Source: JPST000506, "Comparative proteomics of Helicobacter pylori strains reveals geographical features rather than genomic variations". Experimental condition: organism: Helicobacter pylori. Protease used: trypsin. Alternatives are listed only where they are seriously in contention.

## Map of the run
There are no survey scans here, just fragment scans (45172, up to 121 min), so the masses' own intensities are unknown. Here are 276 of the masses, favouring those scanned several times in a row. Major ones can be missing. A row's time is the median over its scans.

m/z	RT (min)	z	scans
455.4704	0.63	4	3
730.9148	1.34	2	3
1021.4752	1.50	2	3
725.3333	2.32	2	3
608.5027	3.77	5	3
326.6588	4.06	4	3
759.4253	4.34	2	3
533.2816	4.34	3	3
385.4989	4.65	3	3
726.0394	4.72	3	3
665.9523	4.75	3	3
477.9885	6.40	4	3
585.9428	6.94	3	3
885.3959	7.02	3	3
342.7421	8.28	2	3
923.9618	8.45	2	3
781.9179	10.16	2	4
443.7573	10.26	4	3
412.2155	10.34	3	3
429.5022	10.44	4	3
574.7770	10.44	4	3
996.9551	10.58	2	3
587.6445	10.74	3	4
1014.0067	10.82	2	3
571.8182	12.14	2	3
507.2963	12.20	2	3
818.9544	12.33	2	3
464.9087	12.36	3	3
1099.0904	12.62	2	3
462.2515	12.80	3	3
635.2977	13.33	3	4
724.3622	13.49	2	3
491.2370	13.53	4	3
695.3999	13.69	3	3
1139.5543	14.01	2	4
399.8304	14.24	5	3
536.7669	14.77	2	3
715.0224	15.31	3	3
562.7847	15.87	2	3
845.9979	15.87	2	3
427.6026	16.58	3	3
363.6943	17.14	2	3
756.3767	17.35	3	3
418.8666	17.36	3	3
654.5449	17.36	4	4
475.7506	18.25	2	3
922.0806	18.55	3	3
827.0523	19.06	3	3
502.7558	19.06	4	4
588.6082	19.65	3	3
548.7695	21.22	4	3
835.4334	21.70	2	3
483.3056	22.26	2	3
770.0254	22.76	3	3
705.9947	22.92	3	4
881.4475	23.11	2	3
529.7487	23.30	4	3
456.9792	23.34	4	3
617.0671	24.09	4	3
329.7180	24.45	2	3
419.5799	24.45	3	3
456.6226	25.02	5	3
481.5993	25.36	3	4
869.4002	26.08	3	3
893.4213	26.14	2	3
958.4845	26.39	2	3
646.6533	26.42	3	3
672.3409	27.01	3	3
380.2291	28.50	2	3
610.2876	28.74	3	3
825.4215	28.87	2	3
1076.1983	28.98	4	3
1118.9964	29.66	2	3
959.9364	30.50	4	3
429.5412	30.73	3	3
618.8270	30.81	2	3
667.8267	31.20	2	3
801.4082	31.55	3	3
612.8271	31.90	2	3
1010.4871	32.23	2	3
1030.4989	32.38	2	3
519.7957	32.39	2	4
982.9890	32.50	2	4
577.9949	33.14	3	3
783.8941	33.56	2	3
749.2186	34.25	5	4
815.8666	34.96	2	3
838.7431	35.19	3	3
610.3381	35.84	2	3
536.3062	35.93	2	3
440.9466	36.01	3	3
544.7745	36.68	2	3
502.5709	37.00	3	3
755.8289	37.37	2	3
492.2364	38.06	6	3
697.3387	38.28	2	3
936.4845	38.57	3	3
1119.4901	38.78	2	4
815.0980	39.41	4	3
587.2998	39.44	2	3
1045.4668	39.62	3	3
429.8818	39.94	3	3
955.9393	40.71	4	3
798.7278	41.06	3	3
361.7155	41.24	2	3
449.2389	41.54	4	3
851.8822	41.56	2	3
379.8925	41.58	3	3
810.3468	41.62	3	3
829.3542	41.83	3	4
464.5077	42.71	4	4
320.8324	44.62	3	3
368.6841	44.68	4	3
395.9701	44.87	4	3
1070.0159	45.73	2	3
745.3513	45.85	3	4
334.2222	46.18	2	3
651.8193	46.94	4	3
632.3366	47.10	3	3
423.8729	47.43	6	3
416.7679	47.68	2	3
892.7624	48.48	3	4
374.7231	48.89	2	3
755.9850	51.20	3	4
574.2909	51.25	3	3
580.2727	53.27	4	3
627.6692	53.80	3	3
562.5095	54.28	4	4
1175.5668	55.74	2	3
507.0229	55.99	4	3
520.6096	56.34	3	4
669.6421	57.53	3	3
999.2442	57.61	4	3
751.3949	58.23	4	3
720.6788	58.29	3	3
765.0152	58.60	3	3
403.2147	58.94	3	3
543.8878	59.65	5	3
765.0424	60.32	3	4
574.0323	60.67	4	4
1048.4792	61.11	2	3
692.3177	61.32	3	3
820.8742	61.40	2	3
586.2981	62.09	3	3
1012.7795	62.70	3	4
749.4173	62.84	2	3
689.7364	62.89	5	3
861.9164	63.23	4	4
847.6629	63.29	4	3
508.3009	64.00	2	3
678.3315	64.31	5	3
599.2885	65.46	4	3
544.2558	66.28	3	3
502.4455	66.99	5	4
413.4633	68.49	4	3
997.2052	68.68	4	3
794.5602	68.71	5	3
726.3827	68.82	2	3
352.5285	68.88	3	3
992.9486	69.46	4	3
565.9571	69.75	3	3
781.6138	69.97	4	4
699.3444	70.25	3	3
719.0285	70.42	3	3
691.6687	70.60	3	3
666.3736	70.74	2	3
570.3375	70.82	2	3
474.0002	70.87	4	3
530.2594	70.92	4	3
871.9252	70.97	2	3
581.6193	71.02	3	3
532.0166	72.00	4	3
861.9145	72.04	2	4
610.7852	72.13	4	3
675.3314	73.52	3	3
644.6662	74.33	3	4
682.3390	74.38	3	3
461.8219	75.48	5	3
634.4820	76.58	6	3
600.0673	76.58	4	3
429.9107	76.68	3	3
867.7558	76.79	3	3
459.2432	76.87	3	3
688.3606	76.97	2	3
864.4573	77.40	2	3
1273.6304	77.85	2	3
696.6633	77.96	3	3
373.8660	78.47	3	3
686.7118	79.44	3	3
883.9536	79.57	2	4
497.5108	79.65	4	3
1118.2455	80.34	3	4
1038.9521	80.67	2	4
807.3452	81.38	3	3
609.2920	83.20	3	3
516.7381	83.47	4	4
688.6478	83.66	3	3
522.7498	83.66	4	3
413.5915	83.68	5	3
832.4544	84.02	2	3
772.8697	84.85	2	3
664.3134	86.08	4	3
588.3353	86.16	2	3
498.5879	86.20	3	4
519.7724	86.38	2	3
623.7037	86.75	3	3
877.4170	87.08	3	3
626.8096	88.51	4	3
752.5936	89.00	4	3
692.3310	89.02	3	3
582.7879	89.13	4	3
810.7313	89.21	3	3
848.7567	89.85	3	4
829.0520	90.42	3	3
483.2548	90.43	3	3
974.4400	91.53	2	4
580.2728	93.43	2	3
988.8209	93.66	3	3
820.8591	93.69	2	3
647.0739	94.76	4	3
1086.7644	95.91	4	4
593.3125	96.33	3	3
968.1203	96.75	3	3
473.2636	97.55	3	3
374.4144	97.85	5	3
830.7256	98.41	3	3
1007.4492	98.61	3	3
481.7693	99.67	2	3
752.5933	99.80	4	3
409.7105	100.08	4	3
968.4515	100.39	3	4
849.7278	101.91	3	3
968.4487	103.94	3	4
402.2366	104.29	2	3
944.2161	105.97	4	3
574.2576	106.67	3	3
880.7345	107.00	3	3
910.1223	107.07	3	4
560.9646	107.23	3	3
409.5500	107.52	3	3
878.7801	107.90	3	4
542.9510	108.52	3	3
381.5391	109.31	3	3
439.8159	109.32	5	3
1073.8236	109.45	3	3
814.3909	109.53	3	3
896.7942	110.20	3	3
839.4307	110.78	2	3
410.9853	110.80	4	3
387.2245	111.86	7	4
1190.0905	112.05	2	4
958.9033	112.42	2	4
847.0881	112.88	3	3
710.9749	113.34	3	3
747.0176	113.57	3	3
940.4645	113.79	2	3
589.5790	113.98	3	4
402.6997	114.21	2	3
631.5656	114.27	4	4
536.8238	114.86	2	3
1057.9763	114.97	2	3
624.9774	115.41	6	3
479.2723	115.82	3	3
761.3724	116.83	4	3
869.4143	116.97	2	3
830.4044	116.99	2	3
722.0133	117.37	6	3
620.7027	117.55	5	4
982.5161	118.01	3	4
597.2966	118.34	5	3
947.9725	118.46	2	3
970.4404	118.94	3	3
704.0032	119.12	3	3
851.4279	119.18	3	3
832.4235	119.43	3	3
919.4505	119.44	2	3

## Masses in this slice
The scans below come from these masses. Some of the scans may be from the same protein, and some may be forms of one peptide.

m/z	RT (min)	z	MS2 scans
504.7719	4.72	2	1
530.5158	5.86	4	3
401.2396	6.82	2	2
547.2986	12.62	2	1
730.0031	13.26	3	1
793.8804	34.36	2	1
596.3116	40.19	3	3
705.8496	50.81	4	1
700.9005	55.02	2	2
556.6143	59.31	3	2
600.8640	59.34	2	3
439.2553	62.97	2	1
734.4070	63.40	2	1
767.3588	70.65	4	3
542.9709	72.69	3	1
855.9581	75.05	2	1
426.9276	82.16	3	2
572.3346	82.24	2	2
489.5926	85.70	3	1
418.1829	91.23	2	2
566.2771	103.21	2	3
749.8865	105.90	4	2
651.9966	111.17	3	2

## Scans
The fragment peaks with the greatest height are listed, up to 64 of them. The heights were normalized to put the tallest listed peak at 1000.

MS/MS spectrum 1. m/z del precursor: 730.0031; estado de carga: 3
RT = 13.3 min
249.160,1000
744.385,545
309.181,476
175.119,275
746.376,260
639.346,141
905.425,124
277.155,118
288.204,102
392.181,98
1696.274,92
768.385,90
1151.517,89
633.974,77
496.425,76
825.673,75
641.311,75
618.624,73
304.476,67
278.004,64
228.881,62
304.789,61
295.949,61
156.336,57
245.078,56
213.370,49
Peak annotations:
- 175.12: y1
- 639.35: y5
- 768.39: y6
- 277.16: b2
- 392.18: b3
- 249.16: a2
Candidates:
1) YLDNFSEEREHESITYR, probability 0.90
From: a variant or close relative of Protein translocase subunit SecA (secA, O25475)

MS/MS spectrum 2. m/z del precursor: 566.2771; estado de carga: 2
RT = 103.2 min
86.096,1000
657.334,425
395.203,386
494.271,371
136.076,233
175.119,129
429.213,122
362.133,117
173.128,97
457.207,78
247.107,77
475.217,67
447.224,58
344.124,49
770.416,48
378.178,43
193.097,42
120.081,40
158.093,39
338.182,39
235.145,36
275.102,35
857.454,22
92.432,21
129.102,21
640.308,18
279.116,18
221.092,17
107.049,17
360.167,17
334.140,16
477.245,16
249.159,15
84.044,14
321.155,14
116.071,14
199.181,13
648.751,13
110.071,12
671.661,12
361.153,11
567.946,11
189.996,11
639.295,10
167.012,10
Peak annotations:
- 175.12: y1
- 338.18: y2
- 395.20: y3
- 494.27: y4
- 657.33: y5
- 770.42: y6
- 857.45: y7
- 275.10: b2
- 362.13: b3
- 475.22: b4
- 158.09: y1-NH3
- 321.16: y2-NH3
- 378.18: y3-NH3
- 477.25: y4-NH3
- 640.31: y5-NH3
- 344.12: b3-H2O
- 457.21: b4-H2O
- 84.04: a1
- 247.11: a2
- 334.14: a3
- 447.22: a4
- 193.10: int(GY-CO)
- 221.09: int(GY)
- 86.10: immonium L/I
- 136.08: immonium Y
Candidates:
1) [Gln->pyro-Glu]-QYSLYVGYR, probability 0.99
From: Outer membrane protein (AM496_06810, A0ABD4B4A8)

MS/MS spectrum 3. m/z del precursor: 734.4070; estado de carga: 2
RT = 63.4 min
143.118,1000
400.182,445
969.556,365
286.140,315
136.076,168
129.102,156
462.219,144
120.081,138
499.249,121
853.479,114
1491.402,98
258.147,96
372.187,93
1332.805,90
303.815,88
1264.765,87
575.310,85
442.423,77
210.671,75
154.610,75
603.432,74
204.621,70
Peak annotations: none
Candidates: no reliable match

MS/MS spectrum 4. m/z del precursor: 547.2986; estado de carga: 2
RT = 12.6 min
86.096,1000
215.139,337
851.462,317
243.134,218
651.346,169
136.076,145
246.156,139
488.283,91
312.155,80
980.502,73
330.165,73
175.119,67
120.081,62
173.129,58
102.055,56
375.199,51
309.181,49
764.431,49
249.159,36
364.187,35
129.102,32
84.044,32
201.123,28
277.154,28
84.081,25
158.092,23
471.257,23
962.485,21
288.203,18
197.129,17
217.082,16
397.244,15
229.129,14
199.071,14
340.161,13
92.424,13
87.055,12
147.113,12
Peak annotations:
- 175.12: y1
- 246.16: y2
- 375.20: y3
- 488.28: y4
- 651.35: y5
- 764.43: y6
- 851.46: y7
- 980.50: y8
- 243.13: b2
- 330.17: b3
- 158.09: y1-NH3
- 229.13: y2-NH3
- 471.26: y4-NH3
- 312.16: b3-H2O
- 215.14: a2
- 173.13: int(SL-CO)
- 199.07: int(ES-H2O)
- 201.12: int(SL)
- 217.08: int(ES)
- 249.16: int(LY-CO)
- 277.15: int(LY)
- 364.19: int(SLY)
- 84.04: immonium E-H2O
- 86.10: immonium L/I
- 102.06: immonium E
- 136.08: immonium Y
Candidates:
1) IESLYIEAR, probability 0.50
2) IESLYLEAR, probability 0.50
From: Protein-L-isoaspartate O-methyltransferase (DB721_01420, A0A7Z6SSM1)

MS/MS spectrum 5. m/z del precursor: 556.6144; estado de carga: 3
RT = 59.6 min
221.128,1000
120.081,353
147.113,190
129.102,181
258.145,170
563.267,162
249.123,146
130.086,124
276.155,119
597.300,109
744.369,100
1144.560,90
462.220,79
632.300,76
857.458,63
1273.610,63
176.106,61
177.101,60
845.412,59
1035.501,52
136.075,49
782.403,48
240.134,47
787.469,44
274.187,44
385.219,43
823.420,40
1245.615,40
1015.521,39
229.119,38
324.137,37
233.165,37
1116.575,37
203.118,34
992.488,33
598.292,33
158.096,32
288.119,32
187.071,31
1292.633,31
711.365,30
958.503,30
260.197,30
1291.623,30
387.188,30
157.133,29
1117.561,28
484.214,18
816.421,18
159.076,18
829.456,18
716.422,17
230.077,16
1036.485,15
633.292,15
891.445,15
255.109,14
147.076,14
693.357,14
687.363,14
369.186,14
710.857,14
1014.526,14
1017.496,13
Peak annotations:
- 147.11: y1
- 276.16: y2
- 462.22: y4
- 563.27: y5
- 823.42: y7
- 1035.50: y9
- 249.12: b2
- 845.41: b7
- 992.49: b8
- 129.10: y1-H2O
- 130.09: y1-NH3
- 258.15: y2-H2O
- 387.19: y3-H2O
- 1017.50: y9-H2O
- 1245.62: b11-H2O
- 221.13: a2
- 159.08: int(TG)
- 187.07: int(GE)
- 229.12: int(ID)
- 288.12: int(TGE)
- 369.19: int(DRP)
- 385.22: int(IDR)
- 484.21: int(DRPD)
- 120.08: immonium F
Candidates:
1) TFIDRPDFITGEEK, probability 0.99
From: 5'-nucleotidase C-terminal domain-containing protein (HG562_00500, A0AAE7TRZ0)

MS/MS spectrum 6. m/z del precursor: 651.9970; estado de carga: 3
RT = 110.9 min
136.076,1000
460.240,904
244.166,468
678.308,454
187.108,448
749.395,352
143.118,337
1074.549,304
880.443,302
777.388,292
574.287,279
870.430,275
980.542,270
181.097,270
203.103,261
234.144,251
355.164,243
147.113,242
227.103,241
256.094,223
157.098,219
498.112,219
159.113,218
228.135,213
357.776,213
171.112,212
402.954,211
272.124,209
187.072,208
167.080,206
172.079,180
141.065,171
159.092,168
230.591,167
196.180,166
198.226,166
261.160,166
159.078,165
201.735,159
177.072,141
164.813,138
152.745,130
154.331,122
Peak annotations:
- 147.11: y1
- 234.14: y2
- 460.24: y4
- 678.31: y6
- 777.39: y7
- 1074.55: y10
- 749.40: b7
- 880.44: b8
Candidates:
1) ENAHALLMPSLVSMPESK, probability 0.90
From: NH(3)-dependent NAD(+) synthetase (nadE, A0A7K1NZ59)

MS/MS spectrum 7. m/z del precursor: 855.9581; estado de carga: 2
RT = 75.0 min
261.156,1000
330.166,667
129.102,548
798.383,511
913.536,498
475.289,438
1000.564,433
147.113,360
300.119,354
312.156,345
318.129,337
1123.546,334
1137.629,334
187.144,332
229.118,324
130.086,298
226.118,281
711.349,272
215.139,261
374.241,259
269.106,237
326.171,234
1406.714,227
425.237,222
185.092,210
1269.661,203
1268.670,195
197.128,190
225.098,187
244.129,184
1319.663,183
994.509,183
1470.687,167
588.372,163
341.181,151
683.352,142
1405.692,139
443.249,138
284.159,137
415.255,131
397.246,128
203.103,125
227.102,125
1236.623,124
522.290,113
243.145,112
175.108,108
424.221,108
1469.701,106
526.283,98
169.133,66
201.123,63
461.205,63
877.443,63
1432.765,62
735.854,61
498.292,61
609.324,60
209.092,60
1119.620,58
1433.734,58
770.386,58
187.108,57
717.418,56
Peak annotations:
- 147.11: y1
- 261.16: y2
- 374.24: y3
- 475.29: y4
- 588.37: y5
- 717.42: y6
- 913.54: y8
- 1000.56: y9
- 1137.63: y10
- 1268.67: y11
- 229.12: b2
- 330.17: b3
- 443.25: b4
- 711.35: b6
- 798.38: b7
- 994.51: b9
- 1123.55: b10
- 1236.62: b11
- 129.10: y1-H2O
- 130.09: y1-NH3
- 243.15: y2-H2O
- 244.13: y2-NH3
- 1119.62: y10-H2O
- 312.16: b3-H2O
- 425.24: b4-H2O
- 1319.66: b12-H2O
- 1432.77: b13-H2O
- 201.12: a2
- 415.26: a4
- 683.35: a6
- 770.39: a7
- 169.13: int(PV-CO)
- 185.09: int(SP)
- 187.14: int(TI-CO)
- 197.13: int(PV)
- 215.14: int(TI)
- 225.10: int(HS)
- 269.11: int(MH)
- 284.16: int(SPV)
- 326.17: int(PVE)
- 461.21: int(DTIM)
- 1269.66: y11 isotope
Candidates:
1) LDTIMHSPVEITINK, probability 0.99
From: Acetone carboxylase subunit alpha (B0X64_08135, A0A293S2I2)

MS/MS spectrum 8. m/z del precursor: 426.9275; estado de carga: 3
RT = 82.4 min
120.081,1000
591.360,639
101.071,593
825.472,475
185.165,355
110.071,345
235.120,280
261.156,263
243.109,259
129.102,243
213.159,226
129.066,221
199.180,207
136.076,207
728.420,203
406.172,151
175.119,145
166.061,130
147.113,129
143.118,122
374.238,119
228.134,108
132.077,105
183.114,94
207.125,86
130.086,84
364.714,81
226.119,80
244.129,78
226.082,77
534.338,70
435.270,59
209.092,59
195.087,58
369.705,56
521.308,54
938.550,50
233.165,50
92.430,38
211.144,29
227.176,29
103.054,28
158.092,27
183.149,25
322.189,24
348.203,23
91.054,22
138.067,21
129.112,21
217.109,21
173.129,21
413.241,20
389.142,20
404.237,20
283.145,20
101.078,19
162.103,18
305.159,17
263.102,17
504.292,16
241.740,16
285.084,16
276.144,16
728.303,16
Peak annotations:
- 175.12: y1
- 322.19: y2
- 435.27: y3
- 534.34: y4
- 591.36: y5
- 728.42: y6
- 364.71: y6++
- 825.47: y7
- 413.24: y7++
- 938.55: y8
- 129.07: b2
- 228.13: b3
- 158.09: y1-NH3
- 305.16: y2-NH3
- 101.07: a2
- 183.15: int(LP-CO)
- 185.17: int(VI-CO)
- 195.09: int(HG)
- 199.18: int(IL-CO)
- 207.13: int(PH-CO)
- 211.14: int(LP)
- 213.16: int(VI)
- 227.18: int(IL)
- 233.17: int(LF-CO)
- 235.12: int(PH)
- 261.16: int(LF)
- 348.20: int(LPH)
- 504.29: int(PHGVL)
- 110.07: immonium H
- 120.08: immonium F
- 129.11: immonium R
Candidates:
1) GAVILPHGVLFR, probability 0.99
From: site-specific DNA-methyltransferase (adenine-specific) (HGK51_07420, A0ABD7CEG4)

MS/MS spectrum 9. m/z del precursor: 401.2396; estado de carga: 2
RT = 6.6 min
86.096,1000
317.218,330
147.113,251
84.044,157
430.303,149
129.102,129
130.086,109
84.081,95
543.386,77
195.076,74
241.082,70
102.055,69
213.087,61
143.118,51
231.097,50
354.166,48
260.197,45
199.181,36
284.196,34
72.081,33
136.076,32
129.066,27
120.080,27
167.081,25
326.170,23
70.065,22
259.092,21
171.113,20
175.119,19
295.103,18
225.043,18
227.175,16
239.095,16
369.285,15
Peak annotations:
- 147.11: y1
- 260.20: y2
- 317.22: y3
- 430.30: y4
- 543.39: y5
- 259.09: b2
- 129.10: y1-H2O
- 130.09: y1-NH3
- 241.08: b2-H2O
- 354.17: b3-H2O
- 102.06: a1
- 231.10: a2
- 143.12: int(LG-CO)
- 171.11: int(LG)
- 199.18: int(LL-CO)
- 227.18: int(LL)
- 284.20: int(LLG)
- 84.04: immonium E-H2O
- 84.08: immonium K-NH3
- 86.10: immonium L/I
Candidates:
1) EELLGLK, probability 0.95
From: Protein translocase subunit SecA (secA, O25475)

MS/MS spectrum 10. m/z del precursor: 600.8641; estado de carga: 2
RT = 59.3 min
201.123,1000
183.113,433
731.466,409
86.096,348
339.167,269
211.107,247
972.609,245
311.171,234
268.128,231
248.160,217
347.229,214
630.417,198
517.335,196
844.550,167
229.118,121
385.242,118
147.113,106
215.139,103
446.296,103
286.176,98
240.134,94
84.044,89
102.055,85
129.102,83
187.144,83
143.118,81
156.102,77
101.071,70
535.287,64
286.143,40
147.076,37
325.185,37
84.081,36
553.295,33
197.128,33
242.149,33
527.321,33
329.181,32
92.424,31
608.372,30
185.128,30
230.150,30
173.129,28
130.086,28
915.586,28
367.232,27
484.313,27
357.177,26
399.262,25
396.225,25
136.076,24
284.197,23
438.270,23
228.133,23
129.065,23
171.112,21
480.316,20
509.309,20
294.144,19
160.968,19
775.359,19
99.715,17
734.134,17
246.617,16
Peak annotations:
- 147.11: y1
- 248.16: y2
- 347.23: y3
- 446.30: y4
- 517.34: y5
- 630.42: y6
- 731.47: y7
- 844.55: y8
- 915.59: y9
- 972.61: y10
- 229.12: b2
- 286.14: b3
- 357.18: b4
- 129.10: y1-H2O
- 130.09: y1-NH3
- 230.15: y2-H2O
- 211.11: b2-H2O
- 268.13: b3-H2O
- 339.17: b4-H2O
- 553.30: b6-H2O
- 102.06: a1
- 201.12: a2
- 329.18: a4
- 101.07: int(GA-CO)
- 129.07: int(GA)
- 143.12: int(AV-CO)
- 171.11: int(AV)
- 185.13: int(AL)
- 187.14: int(LT-CO)
- 197.13: int(LT-H2O)
- 215.14: int(LT)
- 228.13: int(VGA)
- 242.15: int(GAL)
- 284.20: int(IAV)
- 286.18: int(ALT)
- 385.24: int(TIAV)
- 399.26: int(ALTI)
- 84.04: immonium E-H2O
- 84.08: immonium K-NH3
- 86.10: immonium L/I
Candidates:
1) EVGALTIAVVTK, probability 0.99
From: Cell division protein FtsZ (ftsZ, A0A1Q2RL55)

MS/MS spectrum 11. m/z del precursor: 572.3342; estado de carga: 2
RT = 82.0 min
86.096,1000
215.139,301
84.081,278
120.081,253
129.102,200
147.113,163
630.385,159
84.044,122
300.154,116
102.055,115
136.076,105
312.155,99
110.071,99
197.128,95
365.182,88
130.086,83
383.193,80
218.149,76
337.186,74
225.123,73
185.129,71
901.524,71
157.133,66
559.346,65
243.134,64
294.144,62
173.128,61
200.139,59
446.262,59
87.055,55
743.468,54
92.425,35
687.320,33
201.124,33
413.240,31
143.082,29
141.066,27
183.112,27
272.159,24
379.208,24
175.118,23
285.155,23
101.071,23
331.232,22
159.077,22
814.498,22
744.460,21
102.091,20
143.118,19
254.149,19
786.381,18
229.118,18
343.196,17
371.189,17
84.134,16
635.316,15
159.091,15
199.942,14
Peak annotations:
- 147.11: y1
- 218.15: y2
- 331.23: y3
- 446.26: y4
- 559.35: y5
- 630.39: y6
- 743.47: y7
- 814.50: y8
- 901.52: y9
- 243.13: b2
- 129.10: y1-H2O
- 130.09: y1-NH3
- 200.14: y2-H2O
- 201.12: y2-NH3
- 225.12: b2-H2O
- 312.16: b3-H2O
- 383.19: b4-H2O
- 102.06: a1
- 215.14: a2
- 141.07: int(SA-H2O)
- 157.13: int(AI-CO)
- 159.08: int(SA)
- 185.13: int(AI)
- 229.12: int(ID)
- 254.15: int(LSA-H2O)
- 272.16: int(LSA)
- 300.15: int(AID)
- 343.20: int(SAIA)
- 413.24: int(IAID)
- 84.04: immonium E-H2O
- 84.08: immonium K-NH3
- 86.10: immonium L/I
- 744.46: y7 isotope
Candidates:
1) ELSAIAIDIAK, probability 0.99
From: Flagellar assembly protein FliH (B0X69_01855, A0A4Y4THZ1)

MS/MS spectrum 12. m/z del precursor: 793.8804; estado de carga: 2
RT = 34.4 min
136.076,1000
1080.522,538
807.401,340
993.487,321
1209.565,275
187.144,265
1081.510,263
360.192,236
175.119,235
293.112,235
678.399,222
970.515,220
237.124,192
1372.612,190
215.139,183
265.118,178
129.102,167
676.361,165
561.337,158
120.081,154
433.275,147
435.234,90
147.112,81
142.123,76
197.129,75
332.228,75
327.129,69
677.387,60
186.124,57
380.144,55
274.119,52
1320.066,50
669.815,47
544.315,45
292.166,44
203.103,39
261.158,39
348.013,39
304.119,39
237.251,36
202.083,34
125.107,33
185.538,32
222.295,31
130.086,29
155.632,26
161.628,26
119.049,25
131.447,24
Peak annotations:
- 147.11: y1
- 332.23: y3
- 433.28: y4
- 561.34: y5
- 676.36: y6
- 807.40: y7
- 993.49: y8
- 1080.52: y9
- 1209.57: y10
- 1372.61: y11
- 215.14: b2
- 129.10: y1-H2O
- 130.09: y1-NH3
- 544.32: y5-NH3
- 197.13: b2-H2O
- 360.19: b3-H2O
- 187.14: a2
- 186.12: int(GK)
- 237.12: int(TY-CO)
- 265.12: int(TY)
- 274.12: int(SW)
- 293.11: int(YE)
- 380.14: int(YES)
- 136.08: immonium Y
- 1081.51: y9 isotope
Candidates:
1) LTYESWMDQTGKK, probability 0.99
From: Single-stranded DNA-binding protein (ssb, O25841)

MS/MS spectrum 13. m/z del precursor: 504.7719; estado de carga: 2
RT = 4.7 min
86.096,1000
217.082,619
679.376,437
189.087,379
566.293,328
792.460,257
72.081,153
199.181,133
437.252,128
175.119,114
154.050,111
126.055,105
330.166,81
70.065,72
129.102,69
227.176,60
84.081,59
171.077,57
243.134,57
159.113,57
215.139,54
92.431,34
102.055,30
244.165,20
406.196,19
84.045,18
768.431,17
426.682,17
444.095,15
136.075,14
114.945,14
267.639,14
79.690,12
Peak annotations:
- 175.12: y1
- 437.25: y3
- 566.29: y4
- 679.38: y5
- 792.46: y6
- 217.08: b2
- 330.17: b3
- 189.09: a2
- 199.18: int(II-CO)
- 215.14: int(EI-CO)
- 227.18: int(II)
- 243.13: int(EI)
- 406.20: int(IEY)
- 72.08: immonium V
- 84.05: immonium E-H2O
- 86.10: immonium L/I
- 102.06: immonium E
- 136.08: immonium Y
Candidates:
1) SEIIEYVR, probability 0.99
From: Type IIS restriction enzyme R protein (MBOIIR) (A0A6F8EMR2)

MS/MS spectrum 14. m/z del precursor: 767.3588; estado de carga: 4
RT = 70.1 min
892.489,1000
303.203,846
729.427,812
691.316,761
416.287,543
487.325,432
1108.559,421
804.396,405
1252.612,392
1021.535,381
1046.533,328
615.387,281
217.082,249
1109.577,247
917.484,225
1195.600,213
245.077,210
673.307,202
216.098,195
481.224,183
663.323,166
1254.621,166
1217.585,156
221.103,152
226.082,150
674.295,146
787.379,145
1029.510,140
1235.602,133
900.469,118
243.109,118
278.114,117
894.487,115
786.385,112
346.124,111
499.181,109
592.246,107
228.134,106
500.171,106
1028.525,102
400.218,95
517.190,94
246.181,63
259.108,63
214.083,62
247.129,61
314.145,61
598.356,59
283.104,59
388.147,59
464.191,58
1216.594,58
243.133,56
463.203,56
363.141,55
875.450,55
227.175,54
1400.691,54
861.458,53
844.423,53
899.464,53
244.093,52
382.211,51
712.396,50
Peak annotations: none
Candidates: no peptide assigned

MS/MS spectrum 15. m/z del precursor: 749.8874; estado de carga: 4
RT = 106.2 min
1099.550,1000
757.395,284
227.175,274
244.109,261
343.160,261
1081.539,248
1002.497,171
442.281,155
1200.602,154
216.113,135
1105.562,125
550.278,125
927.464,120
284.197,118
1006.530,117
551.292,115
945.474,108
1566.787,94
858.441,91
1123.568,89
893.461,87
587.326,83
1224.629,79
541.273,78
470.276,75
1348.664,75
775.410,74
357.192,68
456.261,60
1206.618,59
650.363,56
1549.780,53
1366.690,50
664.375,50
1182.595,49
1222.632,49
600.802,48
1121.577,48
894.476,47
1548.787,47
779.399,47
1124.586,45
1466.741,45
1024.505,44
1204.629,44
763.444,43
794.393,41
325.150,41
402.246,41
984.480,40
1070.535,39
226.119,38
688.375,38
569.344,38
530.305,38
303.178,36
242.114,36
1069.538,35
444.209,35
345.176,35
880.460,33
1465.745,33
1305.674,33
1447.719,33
Peak annotations:
- 303.18: y2
- 402.25: y3
- 530.31: y4
- 587.33: y5
- 688.38: y6
- 775.41: y7
- 227.18: b2
- 284.20: b3
- 470.28: b4
- 569.34: b5
- 757.40: y7-H2O
- 1348.66: y26-NH3++
- 442.28: a4
- 242.11: int(PGS)
- 343.16: int(TPGS)
- 345.18: int(TGSV)
- 357.19: int(IGW)
- 456.26: int(IGWV)
Candidates:
1) LIGWVGGVTH[Carbamidomethyl]VIDTGSVTPGSMSTGQVQR, probability 0.20
2) LIGWVGGVTHVIDTGSVTPGSM[Carbamidomethyl]STGQVQR, probability 0.15
From: Acetone carboxylase subunit alpha (B0X64_08135, A0A293S2I2), if the peptide is right

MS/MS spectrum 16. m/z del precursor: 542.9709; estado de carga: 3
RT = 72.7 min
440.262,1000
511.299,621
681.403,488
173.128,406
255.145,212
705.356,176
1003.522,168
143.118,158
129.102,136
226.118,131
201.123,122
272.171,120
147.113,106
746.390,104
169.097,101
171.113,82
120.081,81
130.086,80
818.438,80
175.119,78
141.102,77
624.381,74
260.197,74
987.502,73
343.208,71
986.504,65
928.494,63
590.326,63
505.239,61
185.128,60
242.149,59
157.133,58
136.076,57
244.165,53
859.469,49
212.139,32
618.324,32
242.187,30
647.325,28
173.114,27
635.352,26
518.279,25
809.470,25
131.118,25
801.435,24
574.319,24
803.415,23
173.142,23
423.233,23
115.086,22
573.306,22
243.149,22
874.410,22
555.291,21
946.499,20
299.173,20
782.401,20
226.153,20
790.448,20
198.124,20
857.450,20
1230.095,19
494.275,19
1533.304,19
Peak annotations:
- 175.12: y1
- 272.17: y2
- 343.21: y3
- 440.26: y4
- 511.30: y5
- 624.38: y6
- 681.40: y7
- 201.12: b2
- 590.33: b5
- 705.36: b6
- 818.44: b7
- 946.50: b8
- 1003.52: b9
- 255.15: y2-NH3
- 423.23: y4-NH3
- 494.28: y5-NH3
- 573.31: b5-NH3
- 928.49: b8-H2O
- 173.13: a2
- 790.45: a7
- 141.10: int(AP-CO)
- 143.12: int(LG-CO)
- 157.13: int(IA-CO)
- 169.10: int(AP)
- 171.11: int(LG)
- 185.13: int(IA)
- 242.15: int(LQ)
- 243.15: int(GK[Carbamidomethyl])
- 299.17: int(LQG)
- 505.24: int(GK[Carbamidomethyl]FD)
- 120.08: immonium F
Candidates:
1) SLGK[Carbamidomethyl]FDLQGIAPAPR, probability 0.35
2) [Carbamidomethyl]-SLGKFDLQGIAPAPR, probability 0.35
From: Chaperone protein DnaK (dnaK, P55994), if the peptide is right

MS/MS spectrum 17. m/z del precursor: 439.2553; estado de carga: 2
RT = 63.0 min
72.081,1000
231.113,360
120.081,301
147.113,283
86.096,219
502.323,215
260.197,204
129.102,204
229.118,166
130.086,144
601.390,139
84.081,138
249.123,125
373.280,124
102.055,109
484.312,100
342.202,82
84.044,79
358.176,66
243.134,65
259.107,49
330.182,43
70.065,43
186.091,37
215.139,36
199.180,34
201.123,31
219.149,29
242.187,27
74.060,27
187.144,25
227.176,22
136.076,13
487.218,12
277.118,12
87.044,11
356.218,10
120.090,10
Peak annotations:
- 147.11: y1
- 260.20: y2
- 373.28: y3
- 502.32: y4
- 601.39: y5
- 277.12: b2
- 129.10: y1-H2O
- 130.09: y1-NH3
- 242.19: y2-H2O
- 484.31: y4-H2O
- 259.11: b2-H2O
- 358.18: b3-H2O
- 487.22: b4-H2O
- 102.06: a1
- 249.12: a2
- 199.18: int(LL-CO)
- 201.12: int(VE-CO)
- 215.14: int(EL-CO)
- 227.18: int(LL)
- 229.12: int(VE)
- 243.13: int(EL)
- 342.20: int(VEL)
- 356.22: int(ELL)
- 72.08: immonium V
- 84.04: immonium E-H2O
- 84.08: immonium K-NH3
- 86.10: immonium L/I
- 120.08: immonium F
Candidates:
1) EFVELLK, probability 0.99
From: Carbamoyl phosphate synthase small chain (carA, A0AAW9KAX5)

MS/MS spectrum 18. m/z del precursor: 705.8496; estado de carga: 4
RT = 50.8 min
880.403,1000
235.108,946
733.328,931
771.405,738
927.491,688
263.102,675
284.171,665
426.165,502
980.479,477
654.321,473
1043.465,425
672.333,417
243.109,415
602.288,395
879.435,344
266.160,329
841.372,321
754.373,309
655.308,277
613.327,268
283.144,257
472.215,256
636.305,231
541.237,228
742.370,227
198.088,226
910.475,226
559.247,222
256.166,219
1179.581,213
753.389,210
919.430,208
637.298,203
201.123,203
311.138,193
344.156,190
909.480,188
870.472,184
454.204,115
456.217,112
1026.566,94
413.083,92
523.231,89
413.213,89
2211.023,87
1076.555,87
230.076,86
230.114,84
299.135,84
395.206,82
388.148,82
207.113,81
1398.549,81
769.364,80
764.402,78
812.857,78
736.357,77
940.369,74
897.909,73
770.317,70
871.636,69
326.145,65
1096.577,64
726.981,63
Peak annotations:
- 284.17: y2
- 413.21: y3
- 207.11: y3++
- 613.33: y5
- 742.37: y6
- 879.44: y7
- 980.48: y8
- 1179.58: y10
- 812.86: y14++
- 841.37: y15++
- 897.91: y16++
- 243.11: b2
- 344.16: b3
- 472.22: b4
- 559.25: b5
- 672.33: b6
- 771.41: b7
- 870.47: b8
- 927.49: b9
- 1026.57: b10
- 266.16: y2-H2O
- 395.21: y3-H2O
- 326.15: b3-H2O
- 454.20: b4-H2O
- 541.24: b5-H2O
- 654.32: b6-H2O
- 655.31: b6-NH3
- 753.39: b7-H2O
- 754.37: b7-NH3
- 909.48: b9-H2O
- 910.48: b9-NH3
- 201.12: int(SL)
- 230.08: int(DN)
- 230.11: int(QT)
- 256.17: int(VVG)
- 388.15: int(GTDN)
Candidates:
1) [Carbamidomethyl]-GQTQSLVVGVLGTDNDAQTHESLEHK, probability 0.65
From: Polyribonucleotide nucleotidyltransferase (pnp, O25812), if the peptide is right

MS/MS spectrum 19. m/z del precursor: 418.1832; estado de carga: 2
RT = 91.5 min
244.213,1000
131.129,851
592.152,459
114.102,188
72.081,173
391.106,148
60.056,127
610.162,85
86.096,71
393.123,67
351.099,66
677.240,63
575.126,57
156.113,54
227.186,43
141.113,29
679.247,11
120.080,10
Peak annotations: none
Candidates:
1) GWSNDEK, probability 0.60
From: site-specific DNA-methyltransferase (adenine-specific) (BB468_05210, A0AB36S3D0), if the peptide is right

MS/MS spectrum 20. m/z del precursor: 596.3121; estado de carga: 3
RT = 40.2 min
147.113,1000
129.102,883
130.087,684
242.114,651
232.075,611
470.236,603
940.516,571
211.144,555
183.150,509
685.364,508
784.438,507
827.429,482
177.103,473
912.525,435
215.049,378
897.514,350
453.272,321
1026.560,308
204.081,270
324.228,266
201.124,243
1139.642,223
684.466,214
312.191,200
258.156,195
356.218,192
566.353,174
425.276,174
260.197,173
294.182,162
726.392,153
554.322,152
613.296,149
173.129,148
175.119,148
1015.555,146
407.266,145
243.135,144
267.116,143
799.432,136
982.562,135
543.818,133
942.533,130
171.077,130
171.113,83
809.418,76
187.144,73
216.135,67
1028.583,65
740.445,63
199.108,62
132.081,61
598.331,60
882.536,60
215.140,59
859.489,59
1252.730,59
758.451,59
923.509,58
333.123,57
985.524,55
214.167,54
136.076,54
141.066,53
Peak annotations: none
Candidates: unassigned

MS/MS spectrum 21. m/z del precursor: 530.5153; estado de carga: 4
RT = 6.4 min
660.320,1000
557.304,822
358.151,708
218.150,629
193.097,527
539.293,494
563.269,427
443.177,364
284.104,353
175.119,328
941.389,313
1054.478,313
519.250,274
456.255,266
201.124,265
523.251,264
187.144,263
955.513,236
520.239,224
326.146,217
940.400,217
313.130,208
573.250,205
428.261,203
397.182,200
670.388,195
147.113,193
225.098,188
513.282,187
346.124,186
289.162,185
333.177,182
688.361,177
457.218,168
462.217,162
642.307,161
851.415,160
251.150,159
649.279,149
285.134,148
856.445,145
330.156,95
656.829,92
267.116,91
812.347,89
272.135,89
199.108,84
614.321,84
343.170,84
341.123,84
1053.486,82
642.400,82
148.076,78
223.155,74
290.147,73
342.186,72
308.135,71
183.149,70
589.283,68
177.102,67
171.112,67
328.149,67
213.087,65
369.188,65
Peak annotations:
- 147.11: y1
- 218.15: y2
- 333.18: y3
- 462.22: y4
- 563.27: y5
- 660.32: y6
- 358.15: b2
- 457.22: b3
- 851.42: b7
- 523.25: b9++
- 656.83: b12++
- 201.12: y2-NH3
- 642.31: y6-H2O
- 193.10: a1
- 171.11: int(GL)
- 199.11: int(PT)
- 223.16: int(LH-CO)
- 251.15: int(LH)
- 328.15: int(PTE)
- 346.12: int(TED)
- 443.18: int(PTED)
Candidates:
1) [Carbamidomethyl]-YHVSGLHHGPIGFPTEDAK, probability 0.55
2) YH[Carbamidomethyl]VSGLHHGPIGFPTEDAK, probability 0.20
From: 2-oxoglutarate synthase subunit alpha (F7218_05775, A0A7K1P0Y5), if the peptide is right

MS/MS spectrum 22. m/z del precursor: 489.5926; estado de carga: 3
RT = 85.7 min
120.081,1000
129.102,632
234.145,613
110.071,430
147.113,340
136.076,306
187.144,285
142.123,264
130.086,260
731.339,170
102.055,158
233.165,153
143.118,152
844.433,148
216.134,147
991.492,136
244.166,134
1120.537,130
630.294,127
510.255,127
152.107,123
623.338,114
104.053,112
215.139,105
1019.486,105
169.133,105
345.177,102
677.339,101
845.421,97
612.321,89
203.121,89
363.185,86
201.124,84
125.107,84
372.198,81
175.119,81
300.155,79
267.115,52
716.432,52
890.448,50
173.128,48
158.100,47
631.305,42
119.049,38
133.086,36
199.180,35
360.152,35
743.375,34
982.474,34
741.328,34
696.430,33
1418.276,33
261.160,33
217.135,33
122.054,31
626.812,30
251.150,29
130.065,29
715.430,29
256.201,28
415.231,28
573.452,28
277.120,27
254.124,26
Peak annotations: none
Candidates: unidentified

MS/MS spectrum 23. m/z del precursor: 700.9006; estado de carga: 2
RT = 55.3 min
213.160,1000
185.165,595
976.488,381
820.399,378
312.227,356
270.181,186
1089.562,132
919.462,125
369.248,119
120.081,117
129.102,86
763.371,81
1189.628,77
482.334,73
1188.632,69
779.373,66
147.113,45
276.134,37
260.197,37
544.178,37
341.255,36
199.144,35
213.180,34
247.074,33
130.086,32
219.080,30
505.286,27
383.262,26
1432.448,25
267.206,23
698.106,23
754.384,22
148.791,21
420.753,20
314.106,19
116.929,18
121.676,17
Peak annotations:
- 147.11: y1
- 260.20: y2
- 505.29: y4
- 763.37: y8
- 820.40: y9
- 919.46: y10
- 976.49: y11
- 1089.56: y12
- 1188.63: y13
- 213.16: b2
- 312.23: b3
- 482.33: b5
- 129.10: y1-H2O
- 130.09: y1-NH3
- 185.17: a2
- 199.14: int(VV)
- 270.18: int(VIG)
- 369.25: int(VVIG)
- 1189.63: y13 isotope
Candidates:
1) IVVIGVGGGGSNMIK, probability 0.99
From: Cell division protein FtsZ (ftsZ, A0A1Q2RL55)

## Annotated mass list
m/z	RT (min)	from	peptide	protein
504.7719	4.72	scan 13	SEIIEYVR	Type IIS restriction enzyme R protein (MBOIIR) (A0A6F8EMR2)
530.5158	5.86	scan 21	[Carbamidomethyl]-YHVSGLHHGPIGFPTEDAK (uncertain)	2-oxoglutarate synthase subunit alpha (A0A7K1P0Y5), if the peptide is right
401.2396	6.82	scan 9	EELLGLK	secA
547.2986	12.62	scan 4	IESLYIEAR (I or L uncertain)	Protein-L-isoaspartate O-methyltransferase (A0A7Z6SSM1)
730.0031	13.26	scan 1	YLDNFSEEREHESITYR	a variant or close relative of secA
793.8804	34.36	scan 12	LTYESWMDQTGKK	ssb
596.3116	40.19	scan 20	unassigned	-
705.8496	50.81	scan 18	[Carbamidomethyl]-GQTQSLVVGVLGTDNDAQTHESLEHK (uncertain)	pnp, if the peptide is right
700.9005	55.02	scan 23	IVVIGVGGGGSNMIK	ftsZ
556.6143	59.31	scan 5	TFIDRPDFITGEEK	5'-nucleotidase C-terminal domain-containing protein (A0AAE7TRZ0)
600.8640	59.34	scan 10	EVGALTIAVVTK	ftsZ
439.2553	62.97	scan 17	EFVELLK	carA
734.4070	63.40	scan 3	unassigned	-
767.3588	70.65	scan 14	unassigned	-
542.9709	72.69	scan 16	SLGK[Carbamidomethyl]FDLQGIAPAPR (only a guess)	dnaK, if the peptide is right
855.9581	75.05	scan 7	LDTIMHSPVEITINK	Acetone carboxylase subunit alpha (A0A293S2I2)
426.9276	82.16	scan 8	GAVILPHGVLFR	site-specific DNA-methyltransferase (adenine-specific) (A0ABD7CEG4)
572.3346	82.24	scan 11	ELSAIAIDIAK	Flagellar assembly protein FliH (A0A4Y4THZ1)
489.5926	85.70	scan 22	unassigned	-
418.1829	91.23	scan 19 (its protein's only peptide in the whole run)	GWSNDEK (uncertain)	site-specific DNA-methyltransferase (adenine-specific) (A0AB36S3D0), if the peptide is right (rests on one peptide)
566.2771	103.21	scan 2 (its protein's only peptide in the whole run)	[Gln->pyro-Glu]-QYSLYVGYR	Outer membrane protein (A0ABD4B4A8) (rests on one peptide)
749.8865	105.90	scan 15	LIGWVGGVTH[Carbamidomethyl]VIDTGSVTPGSMSTGQVQR (only a guess)	Acetone carboxylase subunit alpha (A0A293S2I2), if the peptide is right
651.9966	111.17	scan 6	ENAHALLMPSLVSMPESK	nadE

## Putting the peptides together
- Scans 1 and 9: 2 peptides of Protein translocase subunit SecA (secA, O25475) or of its close relatives.
- Scans 10 and 23: 2 peptides of Cell division protein FtsZ (ftsZ, A0A1Q2RL55). These scans cover residues 30-44 and 140-151 of its 385 residues.